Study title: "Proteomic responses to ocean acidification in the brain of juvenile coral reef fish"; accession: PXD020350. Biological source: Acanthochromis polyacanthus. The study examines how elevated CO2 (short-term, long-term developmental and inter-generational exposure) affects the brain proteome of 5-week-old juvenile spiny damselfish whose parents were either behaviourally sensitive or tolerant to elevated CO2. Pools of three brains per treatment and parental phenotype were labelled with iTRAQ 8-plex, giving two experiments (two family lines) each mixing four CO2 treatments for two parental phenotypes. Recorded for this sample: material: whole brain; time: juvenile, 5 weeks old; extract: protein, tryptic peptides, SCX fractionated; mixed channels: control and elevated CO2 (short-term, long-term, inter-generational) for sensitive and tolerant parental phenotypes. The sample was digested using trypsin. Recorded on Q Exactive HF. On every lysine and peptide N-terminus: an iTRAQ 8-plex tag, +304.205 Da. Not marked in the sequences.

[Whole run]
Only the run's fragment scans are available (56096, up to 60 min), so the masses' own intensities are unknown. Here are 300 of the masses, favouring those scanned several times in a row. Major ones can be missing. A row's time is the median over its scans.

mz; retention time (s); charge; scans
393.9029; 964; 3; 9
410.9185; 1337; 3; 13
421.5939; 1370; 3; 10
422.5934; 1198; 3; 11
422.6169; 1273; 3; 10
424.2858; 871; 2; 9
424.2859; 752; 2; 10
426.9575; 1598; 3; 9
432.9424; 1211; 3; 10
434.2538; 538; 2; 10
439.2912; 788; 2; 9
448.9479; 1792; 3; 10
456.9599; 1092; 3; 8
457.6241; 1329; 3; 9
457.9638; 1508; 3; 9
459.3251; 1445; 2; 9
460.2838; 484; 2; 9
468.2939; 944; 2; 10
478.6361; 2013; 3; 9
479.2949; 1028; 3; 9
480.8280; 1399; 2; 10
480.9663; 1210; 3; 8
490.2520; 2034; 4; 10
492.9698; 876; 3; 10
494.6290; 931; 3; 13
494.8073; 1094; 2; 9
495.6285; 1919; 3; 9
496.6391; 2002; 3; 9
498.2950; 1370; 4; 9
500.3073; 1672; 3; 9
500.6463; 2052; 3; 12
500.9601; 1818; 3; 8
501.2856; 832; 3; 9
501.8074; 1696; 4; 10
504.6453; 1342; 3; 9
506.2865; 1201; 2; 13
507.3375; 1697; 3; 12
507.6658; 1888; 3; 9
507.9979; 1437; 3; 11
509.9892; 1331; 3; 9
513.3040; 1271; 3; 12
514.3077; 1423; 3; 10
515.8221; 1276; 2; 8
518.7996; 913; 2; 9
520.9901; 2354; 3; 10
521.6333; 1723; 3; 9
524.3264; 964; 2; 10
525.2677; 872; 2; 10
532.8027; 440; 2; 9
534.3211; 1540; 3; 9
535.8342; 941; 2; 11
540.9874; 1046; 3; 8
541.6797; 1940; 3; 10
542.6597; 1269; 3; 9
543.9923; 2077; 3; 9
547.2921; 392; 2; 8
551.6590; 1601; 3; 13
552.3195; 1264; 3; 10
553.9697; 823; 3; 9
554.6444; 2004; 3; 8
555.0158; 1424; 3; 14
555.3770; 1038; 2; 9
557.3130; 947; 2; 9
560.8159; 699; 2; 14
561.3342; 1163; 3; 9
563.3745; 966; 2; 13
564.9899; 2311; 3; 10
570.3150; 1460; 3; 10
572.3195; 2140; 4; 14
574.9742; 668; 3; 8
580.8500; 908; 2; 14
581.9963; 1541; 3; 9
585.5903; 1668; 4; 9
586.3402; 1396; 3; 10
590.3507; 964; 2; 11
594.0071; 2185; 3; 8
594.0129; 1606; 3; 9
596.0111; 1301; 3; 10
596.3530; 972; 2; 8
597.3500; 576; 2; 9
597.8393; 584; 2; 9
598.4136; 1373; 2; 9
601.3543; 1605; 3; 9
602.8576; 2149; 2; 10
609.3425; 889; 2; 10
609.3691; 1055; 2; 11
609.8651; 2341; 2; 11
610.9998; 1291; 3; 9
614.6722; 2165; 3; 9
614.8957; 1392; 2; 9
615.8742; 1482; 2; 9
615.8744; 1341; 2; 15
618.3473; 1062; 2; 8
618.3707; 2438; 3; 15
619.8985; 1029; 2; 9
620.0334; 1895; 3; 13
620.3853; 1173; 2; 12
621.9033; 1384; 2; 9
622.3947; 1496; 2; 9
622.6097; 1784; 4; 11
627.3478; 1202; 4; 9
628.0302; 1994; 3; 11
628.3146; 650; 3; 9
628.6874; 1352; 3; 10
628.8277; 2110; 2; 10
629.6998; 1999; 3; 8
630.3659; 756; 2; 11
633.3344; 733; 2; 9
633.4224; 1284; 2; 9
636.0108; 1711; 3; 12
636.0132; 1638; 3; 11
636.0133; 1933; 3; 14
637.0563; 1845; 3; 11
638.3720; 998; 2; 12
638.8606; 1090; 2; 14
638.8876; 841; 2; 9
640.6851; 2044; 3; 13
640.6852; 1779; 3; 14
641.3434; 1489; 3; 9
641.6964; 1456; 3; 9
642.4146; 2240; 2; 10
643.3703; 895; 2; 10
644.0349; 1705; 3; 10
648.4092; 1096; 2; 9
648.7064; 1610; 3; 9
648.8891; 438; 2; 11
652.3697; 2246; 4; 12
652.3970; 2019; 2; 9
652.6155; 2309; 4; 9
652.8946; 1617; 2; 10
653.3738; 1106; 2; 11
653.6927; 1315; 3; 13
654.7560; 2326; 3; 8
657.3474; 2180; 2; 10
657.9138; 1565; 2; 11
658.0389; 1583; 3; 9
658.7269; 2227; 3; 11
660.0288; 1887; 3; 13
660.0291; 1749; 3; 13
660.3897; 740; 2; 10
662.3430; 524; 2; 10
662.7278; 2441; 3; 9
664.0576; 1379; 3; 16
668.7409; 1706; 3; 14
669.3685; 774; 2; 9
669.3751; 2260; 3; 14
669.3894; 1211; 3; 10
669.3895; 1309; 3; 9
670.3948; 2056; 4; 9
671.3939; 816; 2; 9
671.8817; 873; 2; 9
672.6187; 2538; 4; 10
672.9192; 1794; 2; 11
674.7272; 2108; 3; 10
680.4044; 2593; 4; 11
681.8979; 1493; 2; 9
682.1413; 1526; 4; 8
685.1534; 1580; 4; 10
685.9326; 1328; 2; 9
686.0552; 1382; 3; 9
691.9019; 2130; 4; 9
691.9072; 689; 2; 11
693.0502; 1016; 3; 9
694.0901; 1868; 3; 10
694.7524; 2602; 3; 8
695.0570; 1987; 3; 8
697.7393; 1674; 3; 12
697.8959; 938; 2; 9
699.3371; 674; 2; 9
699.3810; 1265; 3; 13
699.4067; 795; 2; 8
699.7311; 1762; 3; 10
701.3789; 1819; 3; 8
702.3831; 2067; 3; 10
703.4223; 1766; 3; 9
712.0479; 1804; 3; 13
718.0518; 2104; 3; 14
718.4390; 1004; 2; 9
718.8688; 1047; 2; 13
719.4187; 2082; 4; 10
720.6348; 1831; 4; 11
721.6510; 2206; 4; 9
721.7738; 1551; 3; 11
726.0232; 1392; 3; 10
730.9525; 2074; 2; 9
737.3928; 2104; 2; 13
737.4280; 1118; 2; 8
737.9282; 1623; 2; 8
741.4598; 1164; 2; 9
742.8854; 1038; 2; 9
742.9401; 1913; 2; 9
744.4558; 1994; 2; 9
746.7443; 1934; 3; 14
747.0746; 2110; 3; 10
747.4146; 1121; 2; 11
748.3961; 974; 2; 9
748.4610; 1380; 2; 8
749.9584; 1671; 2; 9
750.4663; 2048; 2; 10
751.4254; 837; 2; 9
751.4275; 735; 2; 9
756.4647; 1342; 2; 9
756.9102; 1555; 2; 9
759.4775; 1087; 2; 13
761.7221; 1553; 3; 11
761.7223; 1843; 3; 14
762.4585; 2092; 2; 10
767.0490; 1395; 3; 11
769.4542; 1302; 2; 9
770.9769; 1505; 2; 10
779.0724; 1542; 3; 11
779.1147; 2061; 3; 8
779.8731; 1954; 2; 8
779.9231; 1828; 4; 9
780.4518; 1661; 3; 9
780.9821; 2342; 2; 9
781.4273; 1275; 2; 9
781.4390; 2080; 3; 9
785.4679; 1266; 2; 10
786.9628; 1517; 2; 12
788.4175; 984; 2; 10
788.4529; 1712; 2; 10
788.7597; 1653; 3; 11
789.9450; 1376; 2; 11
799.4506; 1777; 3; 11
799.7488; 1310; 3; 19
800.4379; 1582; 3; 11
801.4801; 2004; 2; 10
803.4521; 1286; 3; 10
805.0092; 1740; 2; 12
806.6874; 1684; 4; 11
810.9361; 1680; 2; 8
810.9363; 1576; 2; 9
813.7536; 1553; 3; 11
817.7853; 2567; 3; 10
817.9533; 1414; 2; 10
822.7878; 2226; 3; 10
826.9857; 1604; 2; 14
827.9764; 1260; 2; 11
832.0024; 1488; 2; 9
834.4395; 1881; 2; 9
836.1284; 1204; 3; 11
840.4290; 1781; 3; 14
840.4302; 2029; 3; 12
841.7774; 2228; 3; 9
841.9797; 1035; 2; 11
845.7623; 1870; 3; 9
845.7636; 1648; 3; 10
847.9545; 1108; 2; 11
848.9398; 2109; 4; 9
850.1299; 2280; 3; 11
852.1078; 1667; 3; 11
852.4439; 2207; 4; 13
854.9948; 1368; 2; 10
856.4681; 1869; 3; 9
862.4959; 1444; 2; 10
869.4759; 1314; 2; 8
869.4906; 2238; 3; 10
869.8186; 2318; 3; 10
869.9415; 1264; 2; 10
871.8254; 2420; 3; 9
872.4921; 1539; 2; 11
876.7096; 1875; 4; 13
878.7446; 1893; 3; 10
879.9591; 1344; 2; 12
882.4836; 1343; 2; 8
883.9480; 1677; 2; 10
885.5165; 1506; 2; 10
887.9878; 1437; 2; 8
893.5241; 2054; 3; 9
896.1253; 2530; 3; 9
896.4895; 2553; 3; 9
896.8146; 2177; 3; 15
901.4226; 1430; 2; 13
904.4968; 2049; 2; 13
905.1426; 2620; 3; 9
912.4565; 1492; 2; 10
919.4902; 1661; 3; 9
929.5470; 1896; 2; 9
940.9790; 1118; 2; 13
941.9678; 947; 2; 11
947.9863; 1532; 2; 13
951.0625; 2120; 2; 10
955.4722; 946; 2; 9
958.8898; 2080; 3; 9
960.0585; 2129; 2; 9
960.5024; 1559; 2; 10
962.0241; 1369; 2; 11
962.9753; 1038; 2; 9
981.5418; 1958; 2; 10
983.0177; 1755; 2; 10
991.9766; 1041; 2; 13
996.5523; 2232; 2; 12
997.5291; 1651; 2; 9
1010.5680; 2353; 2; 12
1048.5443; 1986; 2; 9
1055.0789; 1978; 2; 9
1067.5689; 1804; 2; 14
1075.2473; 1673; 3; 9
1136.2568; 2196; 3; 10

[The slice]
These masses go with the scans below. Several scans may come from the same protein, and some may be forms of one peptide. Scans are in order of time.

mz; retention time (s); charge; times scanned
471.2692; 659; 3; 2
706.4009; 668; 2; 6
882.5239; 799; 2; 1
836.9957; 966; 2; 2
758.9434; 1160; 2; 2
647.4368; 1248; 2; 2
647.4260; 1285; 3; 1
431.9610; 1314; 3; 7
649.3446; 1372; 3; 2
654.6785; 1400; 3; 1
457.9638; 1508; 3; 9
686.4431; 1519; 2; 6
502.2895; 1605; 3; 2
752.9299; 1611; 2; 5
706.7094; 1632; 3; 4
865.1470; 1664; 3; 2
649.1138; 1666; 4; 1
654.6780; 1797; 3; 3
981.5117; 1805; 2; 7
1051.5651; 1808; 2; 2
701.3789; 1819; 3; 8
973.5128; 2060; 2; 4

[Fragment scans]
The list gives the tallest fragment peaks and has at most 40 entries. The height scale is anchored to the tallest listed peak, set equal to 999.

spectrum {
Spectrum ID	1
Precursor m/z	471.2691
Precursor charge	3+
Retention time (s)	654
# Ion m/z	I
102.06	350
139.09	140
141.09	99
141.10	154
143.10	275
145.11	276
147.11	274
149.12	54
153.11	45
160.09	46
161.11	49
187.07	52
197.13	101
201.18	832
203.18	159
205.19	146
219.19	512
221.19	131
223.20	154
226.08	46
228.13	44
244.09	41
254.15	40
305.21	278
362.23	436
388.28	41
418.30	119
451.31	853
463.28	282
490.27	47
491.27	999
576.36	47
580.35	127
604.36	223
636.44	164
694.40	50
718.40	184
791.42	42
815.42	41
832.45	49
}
Marked peaks:
451.31 → y1 +K
580.35 → y2 +E
694.40 → y3 +N
362.23 → b1 +G
491.27 → b2 +E
604.36 → b3 +L
718.40 → b4 +N
832.45 → b5 +N
791.42 → y4-NH3
815.42 → b5-NH3
463.28 → a2
576.36 → a3
226.08 → internal-NE-H2O
228.13 → internal-LN
244.09 → internal-NE
102.06 → imm E
305.21 → whole tag
Likeliest peptide: GELNNEK - 99%

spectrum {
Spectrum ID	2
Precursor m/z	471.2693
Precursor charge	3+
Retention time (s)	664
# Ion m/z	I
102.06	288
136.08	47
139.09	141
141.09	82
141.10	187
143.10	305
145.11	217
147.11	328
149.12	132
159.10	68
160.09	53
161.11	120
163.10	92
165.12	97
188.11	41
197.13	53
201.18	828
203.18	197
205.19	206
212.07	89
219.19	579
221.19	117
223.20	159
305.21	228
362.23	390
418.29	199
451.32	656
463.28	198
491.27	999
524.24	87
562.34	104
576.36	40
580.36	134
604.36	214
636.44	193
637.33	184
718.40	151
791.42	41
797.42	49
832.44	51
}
The same precursor as scan 1 and at about the same time. Shared peaks include scan 1's b1, b2, b3, b4, b5, y1 and y2.
Marked peaks:
451.32 → y1 +K
580.36 → y2 +E
362.23 → b1 +G
491.27 → b2 +E
604.36 → b3 +L
718.40 → b4 +N
832.44 → b5 +N
562.34 → y2-H2O
791.42 → y4-NH3
463.28 → a2
576.36 → a3
102.06 → imm E
305.21 → whole tag
Likeliest peptide: GELNNEK - 99%

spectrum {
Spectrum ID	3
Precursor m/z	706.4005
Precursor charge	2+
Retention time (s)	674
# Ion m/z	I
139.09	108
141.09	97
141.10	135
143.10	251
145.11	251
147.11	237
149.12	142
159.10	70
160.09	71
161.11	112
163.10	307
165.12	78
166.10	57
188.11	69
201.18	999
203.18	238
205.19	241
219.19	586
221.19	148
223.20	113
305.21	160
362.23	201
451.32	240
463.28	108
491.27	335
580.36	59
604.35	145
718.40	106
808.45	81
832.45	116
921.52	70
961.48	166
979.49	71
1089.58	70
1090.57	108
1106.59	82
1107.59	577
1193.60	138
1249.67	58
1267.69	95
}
Same neutral mass as scan 2, in a different charge state and at about the same time. Shared peaks include that scan's b1, b2, b3, b4, b5, y1 and y2.
Marked peaks:
451.32 → y1 +K
580.36 → y2 +E
808.45 → y4 +NN
921.52 → y5 +L
362.23 → b1 +G
491.27 → b2 +E
604.35 → b3 +L
718.40 → b4 +N
832.45 → b5 +N
961.48 → b6 +E
463.28 → a2
305.21 → whole tag
Likeliest peptide: GELNNEK - 99%

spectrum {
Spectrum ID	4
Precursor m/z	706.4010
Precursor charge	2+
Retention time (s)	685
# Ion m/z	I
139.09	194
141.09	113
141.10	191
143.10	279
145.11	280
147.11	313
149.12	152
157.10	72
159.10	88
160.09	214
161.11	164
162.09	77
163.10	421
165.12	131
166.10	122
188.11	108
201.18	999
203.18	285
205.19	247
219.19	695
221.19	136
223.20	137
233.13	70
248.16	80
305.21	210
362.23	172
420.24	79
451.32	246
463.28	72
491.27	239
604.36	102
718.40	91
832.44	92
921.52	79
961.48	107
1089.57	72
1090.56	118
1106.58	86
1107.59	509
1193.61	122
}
The same precursor as scan 3 and at about the same time. The peaks in common include that scan's b1, b2, b3, b4, b5, b6, y1 and y5.
Marked peaks:
451.32 → y1 +K
921.52 → y5
362.23 → b1 +G
491.27 → b2 +E
604.36 → b3 +L
718.40 → b4 +N
832.44 → b5 +N
961.48 → b6 +E
463.28 → a2
305.21 → whole tag
Likeliest peptide: GELNNEK - 99%

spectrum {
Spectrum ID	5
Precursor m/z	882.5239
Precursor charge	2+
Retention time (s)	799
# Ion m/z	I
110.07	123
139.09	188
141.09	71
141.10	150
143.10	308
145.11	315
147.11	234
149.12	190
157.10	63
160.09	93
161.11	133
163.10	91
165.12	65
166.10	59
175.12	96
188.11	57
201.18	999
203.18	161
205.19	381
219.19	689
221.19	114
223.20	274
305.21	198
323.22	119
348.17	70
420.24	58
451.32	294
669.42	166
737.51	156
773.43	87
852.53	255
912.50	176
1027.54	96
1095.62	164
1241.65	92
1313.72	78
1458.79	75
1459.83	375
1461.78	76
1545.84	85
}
Marked peaks:
451.32 → y1 +K
669.42 → y3 +FA
912.50 → y6 +GAD
1027.54 → y7 +D
737.51 → b1 +K
852.53 → b2 +D
1095.62 → b5 +GAD
1313.72 → b7 +FA
305.21 → whole tag
Likeliest peptide: KDGADFAK - 98%

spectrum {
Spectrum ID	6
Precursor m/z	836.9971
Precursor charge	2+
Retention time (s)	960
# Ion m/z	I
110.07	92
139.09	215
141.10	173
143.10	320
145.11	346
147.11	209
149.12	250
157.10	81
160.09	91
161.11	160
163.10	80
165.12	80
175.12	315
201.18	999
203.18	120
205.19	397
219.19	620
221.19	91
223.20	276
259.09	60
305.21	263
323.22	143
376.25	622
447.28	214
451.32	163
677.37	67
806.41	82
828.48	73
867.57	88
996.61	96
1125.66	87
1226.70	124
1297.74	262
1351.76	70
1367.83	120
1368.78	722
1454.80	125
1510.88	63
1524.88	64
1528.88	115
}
Marked peaks:
175.12 → y1 +R
867.57 → y4 +FIK
996.61 → y5 +E
1125.66 → y6 +E
1226.70 → y7 +T
1297.74 → y8 +A
376.25 → b1 +A
447.28 → b2 +A
677.37 → b4 +TE
806.41 → b5 +E
828.48 → precursor-NH3^2
305.21 → whole tag
Likeliest peptide: AATEEFIKR - 99%

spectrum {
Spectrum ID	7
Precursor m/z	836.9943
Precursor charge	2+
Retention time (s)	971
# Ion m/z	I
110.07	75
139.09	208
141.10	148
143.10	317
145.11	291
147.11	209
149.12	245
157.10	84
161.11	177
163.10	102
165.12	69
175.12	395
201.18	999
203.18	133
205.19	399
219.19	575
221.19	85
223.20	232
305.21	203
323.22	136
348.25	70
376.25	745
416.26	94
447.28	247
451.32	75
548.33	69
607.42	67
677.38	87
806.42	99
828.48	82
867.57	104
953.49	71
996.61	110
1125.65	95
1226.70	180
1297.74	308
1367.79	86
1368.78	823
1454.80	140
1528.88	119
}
Same precursor as scan 6 and at about the same time. The peaks in common include that scan's b4, b5, y1, y4, y5, y6, y7 and y8.
Marked peaks:
175.12 → y1 +R
607.42 → y2 +K
867.57 → y4 +FI
996.61 → y5 +E
1125.65 → y6 +E
1226.70 → y7 +T
1297.74 → y8 +A
376.25 → b1 +A
447.28 → b2 +A
548.33 → b3 +T
677.38 → b4 +E
806.42 → b5 +E
953.49 → b6 +F
348.25 → a1
828.48 → precursor-NH3^2
305.21 → whole tag
Likeliest peptide: AATEEFIKR - 99%

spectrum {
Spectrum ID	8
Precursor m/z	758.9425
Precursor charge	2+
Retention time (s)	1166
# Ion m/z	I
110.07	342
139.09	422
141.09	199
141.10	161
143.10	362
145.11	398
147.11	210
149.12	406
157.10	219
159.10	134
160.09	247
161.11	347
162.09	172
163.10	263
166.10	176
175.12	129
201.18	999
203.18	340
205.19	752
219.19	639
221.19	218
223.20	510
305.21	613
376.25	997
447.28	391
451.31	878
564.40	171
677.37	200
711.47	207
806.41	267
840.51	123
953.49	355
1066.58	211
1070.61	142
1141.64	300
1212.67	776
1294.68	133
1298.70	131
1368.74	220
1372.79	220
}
Compared with scan 7, this peptide measures about 156.10 Da lighter. Shared peaks include that scan's b1, b2, b4, b5 and b6. Moved by the same mass: that scan's y2 to 451.31 (y1 here), y4 to 711.47 (y3 here), y5 to 840.51 (y4 here), y7 to 1070.61 (y6 here), y8 to 1141.64 (y7 here).
Marked peaks:
451.31 → y1 +K
564.40 → y2 +I
711.47 → y3 +F
840.51 → y4 +E
1070.61 → y6 +TE
1141.64 → y7 +A
376.25 → b1 +A
447.28 → b2 +A
677.37 → b4 +TE
806.41 → b5 +E
953.49 → b6 +F
1066.58 → b7 +I
305.21 → whole tag
Likeliest peptide: AATEEFIK - 99%

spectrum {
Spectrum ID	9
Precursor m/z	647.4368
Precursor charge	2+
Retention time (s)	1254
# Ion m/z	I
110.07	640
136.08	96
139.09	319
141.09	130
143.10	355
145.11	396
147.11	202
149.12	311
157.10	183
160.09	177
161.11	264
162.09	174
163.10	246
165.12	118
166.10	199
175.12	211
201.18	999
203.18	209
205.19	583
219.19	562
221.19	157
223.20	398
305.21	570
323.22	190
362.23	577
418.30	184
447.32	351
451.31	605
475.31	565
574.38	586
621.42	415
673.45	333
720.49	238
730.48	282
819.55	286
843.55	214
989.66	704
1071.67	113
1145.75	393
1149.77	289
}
Marked peaks:
451.31 → y1 +K
621.42 → y3 +GI
720.49 → y4 +V
819.55 → y5 +V
362.23 → b1 +G
475.31 → b2 +I
574.38 → b3 +V
673.45 → b4 +V
730.48 → b5 +G
843.55 → b6 +I
447.32 → a2
305.21 → whole tag
Likeliest peptide: GIVVGIK - 99%

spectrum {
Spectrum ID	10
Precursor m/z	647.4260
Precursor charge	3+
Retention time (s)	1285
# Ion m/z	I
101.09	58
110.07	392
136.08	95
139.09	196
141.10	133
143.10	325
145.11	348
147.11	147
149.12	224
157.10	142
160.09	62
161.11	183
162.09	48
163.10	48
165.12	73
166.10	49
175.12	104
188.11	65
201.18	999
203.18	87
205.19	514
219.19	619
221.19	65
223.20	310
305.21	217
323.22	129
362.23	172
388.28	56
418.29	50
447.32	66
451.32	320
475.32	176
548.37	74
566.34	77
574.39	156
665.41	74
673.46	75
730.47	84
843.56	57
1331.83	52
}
Relative to scan 9, this peptide measures about 646.40 Da heavier. The peaks in common include that scan's b1, b2, b3, b5, b6 and y1.
Marked peaks:
451.32 → y1 +K
566.34 → y2 +D
665.41 → y3 +V
362.23 → b1 +G
475.32 → b2 +I
574.39 → b3 +V
730.47 → b5 +VG
843.56 → b6 +I
447.32 → a2
305.21 → whole tag
Likeliest peptide: GIVVGIKVDK - 99%

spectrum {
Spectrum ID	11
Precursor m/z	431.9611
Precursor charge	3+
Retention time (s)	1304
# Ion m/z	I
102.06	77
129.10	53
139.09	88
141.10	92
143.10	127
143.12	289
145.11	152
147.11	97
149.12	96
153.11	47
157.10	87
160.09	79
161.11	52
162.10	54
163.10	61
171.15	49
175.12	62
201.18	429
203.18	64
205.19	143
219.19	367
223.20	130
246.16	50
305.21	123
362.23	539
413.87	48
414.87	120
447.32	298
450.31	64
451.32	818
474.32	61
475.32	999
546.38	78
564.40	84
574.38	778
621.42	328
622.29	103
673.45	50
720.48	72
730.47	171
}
Same neutral mass as scan 9, in a different charge state. Shared peaks include scan 9's b1, b2, b3, b4, b5, y1, y3 and y4.
Marked peaks:
451.32 → y1 +K
564.40 → y2 +I
621.42 → y3 +G
720.48 → y4 +V
362.23 → b1 +G
475.32 → b2 +I
574.38 → b3 +V
673.45 → b4 +V
730.47 → b5 +G
447.32 → a2
129.10 → internal-VG-CO
157.10 → internal-VG
305.21 → whole tag
Likeliest peptide: GIVVGIK - 99%

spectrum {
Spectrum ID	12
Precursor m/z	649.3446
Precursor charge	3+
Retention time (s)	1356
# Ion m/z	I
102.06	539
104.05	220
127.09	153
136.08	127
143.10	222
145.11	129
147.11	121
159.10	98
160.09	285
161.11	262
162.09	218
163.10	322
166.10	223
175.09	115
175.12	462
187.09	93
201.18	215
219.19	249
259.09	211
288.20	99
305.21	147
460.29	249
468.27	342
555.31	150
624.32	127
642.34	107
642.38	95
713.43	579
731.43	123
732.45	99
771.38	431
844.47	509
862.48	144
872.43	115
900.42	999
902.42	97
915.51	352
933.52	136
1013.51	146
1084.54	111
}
Marked peaks:
175.12 → y1 +R
288.20 → y2 +L
460.29 → y4 +TA
731.43 → y7 +ATV
862.48 → y8 +M
933.52 → y9 +A
468.27 → b1 +Y
555.31 → b2 +S
642.34 → b3 +S
771.38 → b4 +E
900.42 → b5 +E
1013.51 → b6 +I
1084.54 → b7 +A
642.38 → y6-H2O
713.43 → y7-H2O
844.47 → y8-H2O
915.51 → y9-H2O
624.32 → b3-H2O
872.43 → a5
259.09 → internal-EE
102.06 → imm E
104.05 → imm M
136.08 → imm Y
305.21 → whole tag
Likeliest peptide: YSSEEIAMATVTALR - 99%

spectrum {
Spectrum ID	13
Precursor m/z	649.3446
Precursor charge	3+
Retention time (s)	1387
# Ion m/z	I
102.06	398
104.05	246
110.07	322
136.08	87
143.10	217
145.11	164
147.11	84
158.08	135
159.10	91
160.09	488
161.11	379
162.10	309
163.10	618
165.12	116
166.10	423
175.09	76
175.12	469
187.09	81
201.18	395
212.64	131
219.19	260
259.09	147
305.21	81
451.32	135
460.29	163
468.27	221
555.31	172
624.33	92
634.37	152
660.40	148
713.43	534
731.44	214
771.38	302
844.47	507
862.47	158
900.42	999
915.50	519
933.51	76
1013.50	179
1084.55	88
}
Same precursor as scan 12. The peaks in common include scan 12's b5, b6, b7, y1, y4, y7, y8 and y9.
Marked peaks:
175.12 → y1 +R
460.29 → y4 +TAL
660.40 → y6 +TV
731.44 → y7 +A
862.47 → y8 +M
933.51 → y9 +A
468.27 → b1 +Y
555.31 → b2 +S
771.38 → b4 +SE
900.42 → b5 +E
1013.50 → b6 +I
1084.55 → b7 +A
713.43 → y7-H2O
844.47 → y8-H2O
915.50 → y9-H2O
624.33 → b3-H2O
102.06 → imm E
104.05 → imm M
136.08 → imm Y
305.21 → whole tag
Likeliest peptide: YSSEEIAMATVTALR - 99%

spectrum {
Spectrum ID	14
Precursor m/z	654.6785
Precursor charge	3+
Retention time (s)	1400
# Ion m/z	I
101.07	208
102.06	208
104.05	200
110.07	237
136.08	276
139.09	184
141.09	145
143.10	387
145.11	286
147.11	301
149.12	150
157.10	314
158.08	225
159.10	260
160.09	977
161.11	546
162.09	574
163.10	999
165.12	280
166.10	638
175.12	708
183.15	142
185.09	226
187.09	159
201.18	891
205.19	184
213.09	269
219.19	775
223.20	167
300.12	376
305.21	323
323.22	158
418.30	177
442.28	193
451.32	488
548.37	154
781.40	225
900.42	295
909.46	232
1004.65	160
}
Marked peaks:
175.12 → y1 +R
900.42 → b5
442.28 → y4-H2O
102.06 → imm E
104.05 → imm M
136.08 → imm Y
Likeliest peptide: YSSEEIAM[Oxidation]ATVTALR - 60%

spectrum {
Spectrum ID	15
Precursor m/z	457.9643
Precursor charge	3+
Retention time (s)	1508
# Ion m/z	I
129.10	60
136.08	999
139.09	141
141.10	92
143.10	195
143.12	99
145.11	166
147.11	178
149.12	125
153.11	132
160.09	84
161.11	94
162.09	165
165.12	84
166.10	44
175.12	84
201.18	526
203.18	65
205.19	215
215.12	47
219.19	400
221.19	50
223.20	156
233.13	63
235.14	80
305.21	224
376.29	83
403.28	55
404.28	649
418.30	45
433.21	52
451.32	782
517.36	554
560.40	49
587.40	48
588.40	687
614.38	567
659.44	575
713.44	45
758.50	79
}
Marked peaks:
451.32 → y1 +K
614.38 → y2 +Y
713.44 → y3 +V
404.28 → b1 +V
517.36 → b2 +L
588.40 → b3 +A
659.44 → b4 +A
758.50 → b5 +V
376.29 → a1
560.40 → a3
136.08 → imm Y
305.21 → whole tag
Likeliest peptide: VLAAVYK - 99%

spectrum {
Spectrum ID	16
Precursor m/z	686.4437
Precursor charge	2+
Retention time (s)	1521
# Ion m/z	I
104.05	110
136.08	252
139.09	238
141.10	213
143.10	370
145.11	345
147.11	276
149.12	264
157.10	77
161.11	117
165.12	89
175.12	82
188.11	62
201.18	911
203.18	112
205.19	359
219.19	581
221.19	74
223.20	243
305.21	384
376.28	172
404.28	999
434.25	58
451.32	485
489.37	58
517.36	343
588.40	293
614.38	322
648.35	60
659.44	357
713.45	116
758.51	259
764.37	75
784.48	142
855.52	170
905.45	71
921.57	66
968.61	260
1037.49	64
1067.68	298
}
Same neutral mass as scan 15, at another charge and at about the same time. The peaks in common include that scan's b1, b2, b3, b4, b5, y1, y2 and y3.
Marked peaks:
451.32 → y1 +K
614.38 → y2 +Y
713.45 → y3 +V
784.48 → y4 +A
855.52 → y5 +A
968.61 → y6 +L
404.28 → b1 +V
517.36 → b2 +L
588.40 → b3 +A
659.44 → b4 +A
758.51 → b5 +V
921.57 → b6 +Y
376.28 → a1
489.37 → a2
136.08 → imm Y
305.21 → whole tag
Likeliest peptide: VLAAVYK - 99%

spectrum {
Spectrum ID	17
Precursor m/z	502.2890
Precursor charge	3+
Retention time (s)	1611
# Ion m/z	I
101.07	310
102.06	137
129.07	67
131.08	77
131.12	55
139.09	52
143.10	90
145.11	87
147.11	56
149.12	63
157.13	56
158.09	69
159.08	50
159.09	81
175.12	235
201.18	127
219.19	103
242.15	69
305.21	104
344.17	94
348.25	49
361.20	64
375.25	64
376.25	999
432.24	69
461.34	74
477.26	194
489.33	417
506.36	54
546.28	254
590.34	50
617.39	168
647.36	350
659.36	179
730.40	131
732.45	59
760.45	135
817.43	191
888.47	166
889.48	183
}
Marked peaks:
175.12 → y1 +R
361.20 → y2 +W
432.24 → y3 +A
546.28 → y4 +N
659.36 → y5 +L
730.40 → y6 +A
817.43 → y7 +S
888.47 → y8 +A
376.25 → b1 +A
489.33 → b2 +L
617.39 → b3 +Q
158.09 → y1-NH3
344.17 → y2-NH3
348.25 → a1
461.34 → a2
131.08 → internal-AS-CO
159.08 → internal-AS
242.15 → internal-LQ
101.07 → imm Q
159.09 → imm W
Likeliest peptide: ALQASALNAWR - 99%

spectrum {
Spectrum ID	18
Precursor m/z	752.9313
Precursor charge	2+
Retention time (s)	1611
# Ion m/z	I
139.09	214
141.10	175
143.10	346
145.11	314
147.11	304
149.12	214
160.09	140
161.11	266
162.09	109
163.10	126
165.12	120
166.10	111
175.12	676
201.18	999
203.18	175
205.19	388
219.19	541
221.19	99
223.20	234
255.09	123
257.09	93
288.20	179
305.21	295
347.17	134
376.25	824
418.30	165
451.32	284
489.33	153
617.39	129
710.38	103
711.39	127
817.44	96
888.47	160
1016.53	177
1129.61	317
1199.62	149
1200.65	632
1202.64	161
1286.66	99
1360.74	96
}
Same neutral mass as scan 17, in a different charge state and at about the same time. Shared peaks include that scan's b1, b2, b3, y1, y7 and y8.
Marked peaks:
175.12 → y1 +R
817.44 → y7
888.47 → y8 +A
1016.53 → y9 +Q
1129.61 → y10 +L
376.25 → b1 +A
489.33 → b2 +L
617.39 → b3 +Q
305.21 → whole tag
Likeliest peptide: ALQASALNAWR - 99%

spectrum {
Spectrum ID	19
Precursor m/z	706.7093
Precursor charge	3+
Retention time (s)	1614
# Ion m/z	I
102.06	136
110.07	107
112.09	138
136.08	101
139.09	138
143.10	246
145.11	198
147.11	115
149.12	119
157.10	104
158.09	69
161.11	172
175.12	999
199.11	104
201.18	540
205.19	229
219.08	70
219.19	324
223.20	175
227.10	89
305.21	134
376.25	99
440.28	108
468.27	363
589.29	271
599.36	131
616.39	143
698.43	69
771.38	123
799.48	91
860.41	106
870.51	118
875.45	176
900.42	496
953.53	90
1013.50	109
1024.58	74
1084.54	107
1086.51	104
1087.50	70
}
Against scan 12, the neutral mass is about 172.09 Da heavier. The peaks in common include that scan's b1, b4, b5, b6, b7 and y1.
Marked peaks:
175.12 → y1 +R
616.39 → y5
468.27 → b1 +Y
771.38 → b4 +SSE
900.42 → b5 +E
1013.50 → b6 +I
1084.54 → b7 +A
158.09 → y1-NH3
599.36 → y5-NH3
698.43 → y6-NH3
799.48 → y7-NH3
870.51 → y8-NH3
440.28 → a1
219.08 → internal-AM[Oxidation]
102.06 → imm E
112.09 → imm R-NH3
136.08 → imm Y
305.21 → whole tag
Likeliest peptide: YSSEEIAM[Oxidation]ATVTALRR - 90%

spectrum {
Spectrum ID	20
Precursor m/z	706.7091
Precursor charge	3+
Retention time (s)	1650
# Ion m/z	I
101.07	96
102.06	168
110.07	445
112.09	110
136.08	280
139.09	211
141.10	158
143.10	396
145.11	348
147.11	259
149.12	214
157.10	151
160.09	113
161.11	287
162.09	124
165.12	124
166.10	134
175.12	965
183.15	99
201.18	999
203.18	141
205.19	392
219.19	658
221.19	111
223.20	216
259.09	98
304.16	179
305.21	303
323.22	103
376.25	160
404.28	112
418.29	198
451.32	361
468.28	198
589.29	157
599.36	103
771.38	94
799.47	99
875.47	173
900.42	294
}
Same precursor as scan 19. Recurring here: that scan's b1, b4, b5 and y1.
Marked peaks:
175.12 → y1 +R
468.28 → b1 +Y
771.38 → b4 +SSE
900.42 → b5 +E
599.36 → y5-NH3
799.47 → y7-NH3
102.06 → imm E
112.09 → imm R-NH3
136.08 → imm Y
Likeliest peptide: YSSEEIAM[Oxidation]ATVTALRR - 90%

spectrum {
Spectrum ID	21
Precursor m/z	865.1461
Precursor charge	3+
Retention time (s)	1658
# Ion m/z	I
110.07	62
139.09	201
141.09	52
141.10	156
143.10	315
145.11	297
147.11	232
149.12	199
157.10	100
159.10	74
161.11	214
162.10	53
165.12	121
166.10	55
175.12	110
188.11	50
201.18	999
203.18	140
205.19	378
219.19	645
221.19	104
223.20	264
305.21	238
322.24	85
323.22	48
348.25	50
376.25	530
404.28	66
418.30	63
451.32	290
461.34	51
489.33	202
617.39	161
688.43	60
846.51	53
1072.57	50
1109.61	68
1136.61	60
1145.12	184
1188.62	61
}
Relative to scan 18, the neutral mass is about 1088.57 Da heavier. Recurring here: that scan's b1, b2 and b3.
Marked peaks:
451.32 → y1 +K
1109.61 → y17^2
376.25 → b1 +A
489.33 → b2 +L
617.39 → b3 +Q
688.43 → b4 +A
846.51 → b6 +SA
348.25 → a1
461.34 → a2
305.21 → whole tag
Likeliest peptide: ALQASALNAWRGELNNEK - 90%

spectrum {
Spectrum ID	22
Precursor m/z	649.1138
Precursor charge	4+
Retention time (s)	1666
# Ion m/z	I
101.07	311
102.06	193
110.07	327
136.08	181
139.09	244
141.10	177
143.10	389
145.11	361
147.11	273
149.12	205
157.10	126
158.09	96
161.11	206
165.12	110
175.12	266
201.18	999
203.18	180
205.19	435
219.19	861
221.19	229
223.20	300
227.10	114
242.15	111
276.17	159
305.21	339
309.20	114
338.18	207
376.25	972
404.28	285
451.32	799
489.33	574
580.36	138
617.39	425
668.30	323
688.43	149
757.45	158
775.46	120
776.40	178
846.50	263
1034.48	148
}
The same neutral mass as scan 21, at another charge and at about the same time. The peaks in common include scan 21's b1, b2, b3, b4, b6 and y1.
Marked peaks:
451.32 → y1 +K
580.36 → y2 +E
376.25 → b1 +A
489.33 → b2 +L
617.39 → b3 +Q
688.43 → b4 +A
775.46 → b5 +S
846.50 → b6 +A
757.45 → b5-H2O
101.07 → imm Q
102.06 → imm E
305.21 → whole tag
Likeliest peptide: ALQASALNAWRGELNNEK - 90%

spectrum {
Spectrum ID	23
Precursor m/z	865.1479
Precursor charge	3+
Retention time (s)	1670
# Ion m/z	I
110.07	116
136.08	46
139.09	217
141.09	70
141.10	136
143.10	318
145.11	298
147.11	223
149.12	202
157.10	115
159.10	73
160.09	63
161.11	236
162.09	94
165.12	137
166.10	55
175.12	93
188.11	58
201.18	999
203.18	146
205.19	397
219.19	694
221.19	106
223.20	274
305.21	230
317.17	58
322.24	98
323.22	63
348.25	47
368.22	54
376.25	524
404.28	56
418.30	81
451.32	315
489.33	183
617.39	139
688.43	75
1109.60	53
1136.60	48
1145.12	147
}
The same neutral mass as scan 22, in a different charge state and at about the same time. Shared peaks include scan 22's b1, b2, b3, b4 and y1.
Marked peaks:
451.32 → y1 +K
1109.60 → y17^2
376.25 → b1 +A
489.33 → b2 +L
617.39 → b3 +Q
688.43 → b4 +A
348.25 → a1
305.21 → whole tag
Likeliest peptide: ALQASALNAWRGELNNEK - 90%

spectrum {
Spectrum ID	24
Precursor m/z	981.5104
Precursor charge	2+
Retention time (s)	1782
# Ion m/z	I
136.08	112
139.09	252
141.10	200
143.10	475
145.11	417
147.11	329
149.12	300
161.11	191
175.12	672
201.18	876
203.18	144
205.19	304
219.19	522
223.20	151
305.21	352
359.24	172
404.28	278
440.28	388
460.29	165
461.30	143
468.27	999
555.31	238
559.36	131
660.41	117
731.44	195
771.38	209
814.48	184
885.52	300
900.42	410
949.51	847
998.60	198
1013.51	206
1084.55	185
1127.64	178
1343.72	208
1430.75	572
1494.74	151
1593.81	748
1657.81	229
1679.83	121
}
Compared with scan 12, the neutral mass is about 15.99 Da heavier. The peaks in common include that scan's b2, b4, b5, b6, b7, y1, y4 and y7. Shifted by that mass: that scan's y9 to 949.51.
Marked peaks:
175.12 → y1 +R
359.24 → y3 +AL
460.29 → y4 +T
559.36 → y5 +V
660.41 → y6 +T
731.44 → y7 +A
949.51 → y9 +AM[Oxidation]
1494.74 → y14
468.27 → b1 +Y
555.31 → b2 +S
771.38 → b4 +SE
900.42 → b5 +E
1013.51 → b6 +I
1084.55 → b7 +A
814.48 → y8-CH4SO
885.52 → y9-CH4SO
998.60 → y10-CH4SO
1127.64 → y11-CH4SO
1343.72 → y13-CH4SO
1430.75 → y14-CH4SO
440.28 → a1
136.08 → imm Y
305.21 → whole tag
Likeliest peptide: YSSEEIAM[Oxidation]ATVTALR - 99%

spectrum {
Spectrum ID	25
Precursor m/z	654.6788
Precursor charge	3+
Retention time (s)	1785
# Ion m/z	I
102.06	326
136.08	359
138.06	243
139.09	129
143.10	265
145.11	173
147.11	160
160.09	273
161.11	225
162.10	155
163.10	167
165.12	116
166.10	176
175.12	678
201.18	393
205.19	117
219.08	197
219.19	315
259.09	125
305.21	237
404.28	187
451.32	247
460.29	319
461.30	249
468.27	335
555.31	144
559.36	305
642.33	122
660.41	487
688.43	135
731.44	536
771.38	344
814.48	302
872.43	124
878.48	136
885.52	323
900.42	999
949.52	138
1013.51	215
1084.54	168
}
The same neutral mass as scan 24, at another charge and at about the same time. Recurring here: scan 24's b6, b7, y1, y4, y5, y6, y7 and y9.
Marked peaks:
175.12 → y1 +R
460.29 → y4 +TAL
559.36 → y5 +V
660.41 → y6 +T
731.44 → y7 +A
878.48 → y8 +M[Oxidation]
949.52 → y9 +A
468.27 → b1 +Y
555.31 → b2 +S
642.33 → b3 +S
771.38 → b4 +E
900.42 → b5 +E
1013.51 → b6 +I
1084.54 → b7 +A
814.48 → y8-CH4SO
885.52 → y9-CH4SO
872.43 → a5
219.08 → internal-AM[Oxidation]
259.09 → internal-EE
102.06 → imm E
136.08 → imm Y
305.21 → whole tag
Likeliest peptide: YSSEEIAM[Oxidation]ATVTALR - 99%

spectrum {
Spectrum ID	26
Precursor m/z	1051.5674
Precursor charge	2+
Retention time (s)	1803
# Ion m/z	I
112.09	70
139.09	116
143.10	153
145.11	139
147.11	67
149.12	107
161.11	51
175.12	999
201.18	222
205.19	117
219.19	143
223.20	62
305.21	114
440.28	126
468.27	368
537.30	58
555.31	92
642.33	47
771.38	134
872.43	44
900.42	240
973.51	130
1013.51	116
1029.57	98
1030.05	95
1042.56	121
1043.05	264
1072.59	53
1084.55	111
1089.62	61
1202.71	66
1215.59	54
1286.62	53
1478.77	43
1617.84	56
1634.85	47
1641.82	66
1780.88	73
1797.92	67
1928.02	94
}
Relative to scan 20, the neutral mass is about 15.99 Da lighter. Shared peaks include scan 20's b1, b4, b5 and y1.
Marked peaks:
175.12 → y1 +R
1089.62 → y10
1202.71 → y11 +I
1634.85 → y15
468.27 → b1 +Y
555.31 → b2 +S
642.33 → b3 +S
771.38 → b4 +E
900.42 → b5 +E
1013.51 → b6 +I
1084.55 → b7 +A
1215.59 → b8 +M
1286.62 → b9 +A
1928.02 → b15
1072.59 → y10-NH3
1617.84 → y15-NH3
537.30 → b2-H2O
440.28 → a1
872.43 → a5
1042.56 → precursor-H2O^2
1043.05 → precursor-NH3^2
112.09 → imm R-NH3
305.21 → whole tag
Likeliest peptide: YSSEEIAMATVTALRR - 99%

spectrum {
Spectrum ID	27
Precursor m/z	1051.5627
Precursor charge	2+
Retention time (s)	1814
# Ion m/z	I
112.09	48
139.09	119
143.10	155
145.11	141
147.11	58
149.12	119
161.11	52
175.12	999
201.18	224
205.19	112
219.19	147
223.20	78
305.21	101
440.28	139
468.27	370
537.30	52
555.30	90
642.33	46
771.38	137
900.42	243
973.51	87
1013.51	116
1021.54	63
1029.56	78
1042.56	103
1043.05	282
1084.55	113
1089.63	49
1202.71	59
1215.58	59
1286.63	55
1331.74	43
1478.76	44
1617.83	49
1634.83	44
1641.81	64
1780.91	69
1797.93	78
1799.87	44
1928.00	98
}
Same precursor as scan 26 and at about the same time. Recurring here: scan 26's b7, b8, b9, b15, y1, y10, y11 and y15.
Marked peaks:
175.12 → y1 +R
1089.63 → y10
1202.71 → y11 +I
1331.74 → y12 +E
1634.83 → y15 +SSE
468.27 → b1 +Y
555.30 → b2 +S
642.33 → b3 +S
771.38 → b4 +E
900.42 → b5 +E
1013.51 → b6 +I
1084.55 → b7 +A
1215.58 → b8 +M
1286.63 → b9 +A
1928.00 → b15
1617.83 → y15-NH3
537.30 → b2-H2O
440.28 → a1
1042.56 → precursor-H2O^2
1043.05 → precursor-NH3^2
112.09 → imm R-NH3
305.21 → whole tag
Likeliest peptide: YSSEEIAMATVTALRR - 99%

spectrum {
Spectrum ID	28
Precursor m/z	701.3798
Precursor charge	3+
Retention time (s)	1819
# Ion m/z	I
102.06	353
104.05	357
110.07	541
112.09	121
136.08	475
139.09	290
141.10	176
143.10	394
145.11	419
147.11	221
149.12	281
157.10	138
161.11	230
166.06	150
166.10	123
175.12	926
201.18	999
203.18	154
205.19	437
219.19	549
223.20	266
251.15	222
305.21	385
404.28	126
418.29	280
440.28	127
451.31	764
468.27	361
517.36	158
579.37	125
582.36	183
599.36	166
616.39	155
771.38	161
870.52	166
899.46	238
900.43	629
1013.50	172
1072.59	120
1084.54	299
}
Same neutral mass as scan 26, in a different charge state and at about the same time. Shared peaks include scan 26's b1, b4, b5, b6, b7 and y1.
Marked peaks:
175.12 → y1 +R
616.39 → y5
468.27 → b1 +Y
771.38 → b4 +SSE
900.43 → b5 +E
1013.50 → b6 +I
1084.54 → b7 +A
599.36 → y5-NH3
870.52 → y8-NH3
1072.59 → y10-NH3
440.28 → a1
102.06 → imm E
104.05 → imm M
112.09 → imm R-NH3
136.08 → imm Y
305.21 → whole tag
Likeliest peptide: YSSEEIAMATVTALRR - 90%

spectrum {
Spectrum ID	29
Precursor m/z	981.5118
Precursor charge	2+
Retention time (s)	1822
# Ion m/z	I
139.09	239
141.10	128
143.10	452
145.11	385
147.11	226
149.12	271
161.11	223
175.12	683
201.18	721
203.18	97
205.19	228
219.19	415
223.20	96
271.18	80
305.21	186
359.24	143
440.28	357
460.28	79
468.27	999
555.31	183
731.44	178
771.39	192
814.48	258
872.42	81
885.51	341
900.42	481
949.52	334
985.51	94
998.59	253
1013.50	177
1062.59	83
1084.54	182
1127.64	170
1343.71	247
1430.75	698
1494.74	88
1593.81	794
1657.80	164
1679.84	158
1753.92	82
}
Same precursor as scan 24. Shared peaks include scan 24's b6, b7, y1, y3, y4, y7, y9 and y14.
Marked peaks:
175.12 → y1 +R
359.24 → y3 +AL
460.28 → y4 +T
731.44 → y7 +ATV
949.52 → y9 +AM[Oxidation]
1062.59 → y10 +I
1494.74 → y14
468.27 → b1 +Y
555.31 → b2 +S
771.39 → b4 +SE
900.42 → b5 +E
1013.50 → b6 +I
1084.54 → b7 +A
271.18 → y2-NH3
814.48 → y8-CH4SO
885.51 → y9-CH4SO
998.59 → y10-CH4SO
1127.64 → y11-CH4SO
1343.71 → y13-CH4SO
1430.75 → y14-CH4SO
440.28 → a1
872.42 → a5
985.51 → a6
305.21 → whole tag
Likeliest peptide: YSSEEIAM[Oxidation]ATVTALR - 99%

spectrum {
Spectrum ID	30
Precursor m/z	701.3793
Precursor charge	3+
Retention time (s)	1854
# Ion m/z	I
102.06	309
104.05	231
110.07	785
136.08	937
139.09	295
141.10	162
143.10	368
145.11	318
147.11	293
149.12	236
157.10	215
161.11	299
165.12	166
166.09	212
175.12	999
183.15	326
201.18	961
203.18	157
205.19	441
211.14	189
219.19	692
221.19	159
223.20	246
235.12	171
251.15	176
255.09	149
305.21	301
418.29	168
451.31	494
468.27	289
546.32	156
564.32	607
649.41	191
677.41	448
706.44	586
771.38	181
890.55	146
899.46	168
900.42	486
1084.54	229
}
The same precursor as scan 28. Shared peaks include that scan's b1, b4, b5, b7 and y1.
Marked peaks:
175.12 → y1 +R
468.27 → b1 +Y
771.38 → b4 +SSE
900.42 → b5 +E
1084.54 → b7 +IA
102.06 → imm E
104.05 → imm M
136.08 → imm Y
305.21 → whole tag
Likeliest peptide: YSSEEIAMATVTALRR - 90%

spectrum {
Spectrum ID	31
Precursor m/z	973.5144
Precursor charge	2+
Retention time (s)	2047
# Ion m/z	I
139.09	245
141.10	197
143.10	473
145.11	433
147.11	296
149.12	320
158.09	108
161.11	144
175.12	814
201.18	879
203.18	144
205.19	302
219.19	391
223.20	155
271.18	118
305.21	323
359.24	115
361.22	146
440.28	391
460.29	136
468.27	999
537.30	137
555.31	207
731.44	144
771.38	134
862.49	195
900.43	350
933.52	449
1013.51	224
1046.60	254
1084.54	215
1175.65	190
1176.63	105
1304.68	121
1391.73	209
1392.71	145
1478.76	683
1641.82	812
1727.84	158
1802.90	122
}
Same neutral mass as scan 12, at another charge, but 12 min later. Shared peaks include that scan's b5, b6, b7, y1, y4, y7, y8 and y9.
Marked peaks:
175.12 → y1 +R
359.24 → y3 +AL
460.29 → y4 +T
731.44 → y7 +ATV
862.49 → y8 +M
933.52 → y9 +A
1046.60 → y10 +I
1175.65 → y11 +E
1304.68 → y12 +E
1391.73 → y13 +S
1478.76 → y14 +S
468.27 → b1 +Y
555.31 → b2 +S
771.38 → b4 +SE
900.43 → b5 +E
1013.51 → b6 +I
1084.54 → b7 +A
158.09 → y1-NH3
271.18 → y2-NH3
537.30 → b2-H2O
440.28 → a1
305.21 → whole tag
Likeliest peptide: YSSEEIAMATVTALR - 99%

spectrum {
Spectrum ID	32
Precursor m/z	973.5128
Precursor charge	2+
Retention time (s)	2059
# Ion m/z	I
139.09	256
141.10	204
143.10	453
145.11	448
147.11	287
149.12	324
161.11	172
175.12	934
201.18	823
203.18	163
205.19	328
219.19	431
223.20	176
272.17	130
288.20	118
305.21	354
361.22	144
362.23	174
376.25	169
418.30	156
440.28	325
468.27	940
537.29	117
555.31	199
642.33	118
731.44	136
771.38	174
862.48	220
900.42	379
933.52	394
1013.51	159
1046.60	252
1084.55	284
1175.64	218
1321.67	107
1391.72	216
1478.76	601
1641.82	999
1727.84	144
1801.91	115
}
The same neutral mass as scan 12, at another charge, but 12 min later. Recurring here: scan 12's b5, b6, b7, y1, y2, y7, y8 and y9.
Marked peaks:
175.12 → y1 +R
288.20 → y2 +L
731.44 → y7
862.48 → y8 +M
933.52 → y9 +A
1046.60 → y10 +I
1175.64 → y11 +E
1391.72 → y13 +SE
1478.76 → y14 +S
468.27 → b1 +Y
555.31 → b2 +S
771.38 → b4 +SE
900.42 → b5 +E
1013.51 → b6 +I
1084.55 → b7 +A
537.29 → b2-H2O
440.28 → a1
Likeliest peptide: YSSEEIAMATVTALR - 99%

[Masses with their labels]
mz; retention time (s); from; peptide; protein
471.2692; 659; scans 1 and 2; GELNNEK; Fructose-bisphosphate aldolase (A0A3Q1ERN4)
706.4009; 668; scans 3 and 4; GELNNEK; Fructose-bisphosphate aldolase (A0A3Q1ERN4)
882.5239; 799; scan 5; KDGADFAK; Fructose-bisphosphate aldolase (A0A3Q1ERN4)
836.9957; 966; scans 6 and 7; AATEEFIKR; Fructose-bisphosphate aldolase (A0A3Q1ERN4)
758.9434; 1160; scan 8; AATEEFIK; Fructose-bisphosphate aldolase (A0A3Q1ERN4)
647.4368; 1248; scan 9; GIVVGIK; Fructose-bisphosphate aldolase (A0A3Q1ERN4)
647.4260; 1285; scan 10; GIVVGIKVDK; Fructose-bisphosphate aldolase (A0A3Q1ERN4)
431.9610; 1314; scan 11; GIVVGIK; Fructose-bisphosphate aldolase (A0A3Q1ERN4)
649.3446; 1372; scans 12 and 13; YSSEEIAMATVTALR; Fructose-bisphosphate aldolase (A0A3Q1ERN4)
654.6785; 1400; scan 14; YSSEEIAM[Oxidation]ATVTALR (uncertain); Fructose-bisphosphate aldolase (A0A3Q1ERN4), if the peptide is right
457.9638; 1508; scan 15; VLAAVYK; Fructose-bisphosphate aldolase (A0A3Q1ERN4)
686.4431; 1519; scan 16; VLAAVYK; Fructose-bisphosphate aldolase (A0A3Q1ERN4)
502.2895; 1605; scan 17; ALQASALNAWR; Fructose-bisphosphate aldolase (A0A3Q1ERN4)
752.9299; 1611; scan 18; ALQASALNAWR; Fructose-bisphosphate aldolase (A0A3Q1ERN4)
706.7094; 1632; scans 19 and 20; YSSEEIAM[Oxidation]ATVTALRR; Fructose-bisphosphate aldolase (A0A3Q1ERN4)
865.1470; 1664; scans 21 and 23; ALQASALNAWRGELNNEK; Fructose-bisphosphate aldolase (A0A3Q1ERN4)
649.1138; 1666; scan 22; ALQASALNAWRGELNNEK; Fructose-bisphosphate aldolase (A0A3Q1ERN4)
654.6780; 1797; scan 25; YSSEEIAM[Oxidation]ATVTALR; Fructose-bisphosphate aldolase (A0A3Q1ERN4)
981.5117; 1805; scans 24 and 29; YSSEEIAM[Oxidation]ATVTALR; Fructose-bisphosphate aldolase (A0A3Q1ERN4)
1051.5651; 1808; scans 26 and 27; YSSEEIAMATVTALRR; Fructose-bisphosphate aldolase (A0A3Q1ERN4)
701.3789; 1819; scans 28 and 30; YSSEEIAMATVTALRR; Fructose-bisphosphate aldolase (A0A3Q1ERN4)
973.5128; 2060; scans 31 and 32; YSSEEIAMATVTALR; Fructose-bisphosphate aldolase (A0A3Q1ERN4)

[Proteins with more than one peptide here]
- Scans 1, 2, 3, 4, 5, 6, 7, 8, 9, 10, 11, 12, 13, 15, 16, 17, 18, 19, 20, 21, 22, 23, 24, 25, 26, 27, 28, 29, 30, 31 and 32: 11 peptides of Fructose-bisphosphate aldolase (A0A3Q1ERN4). These scans cover residues 102-111, 140-147, 209-215, 244-259 and 305-331 of its 363 residues. Scan 14 may belong here too.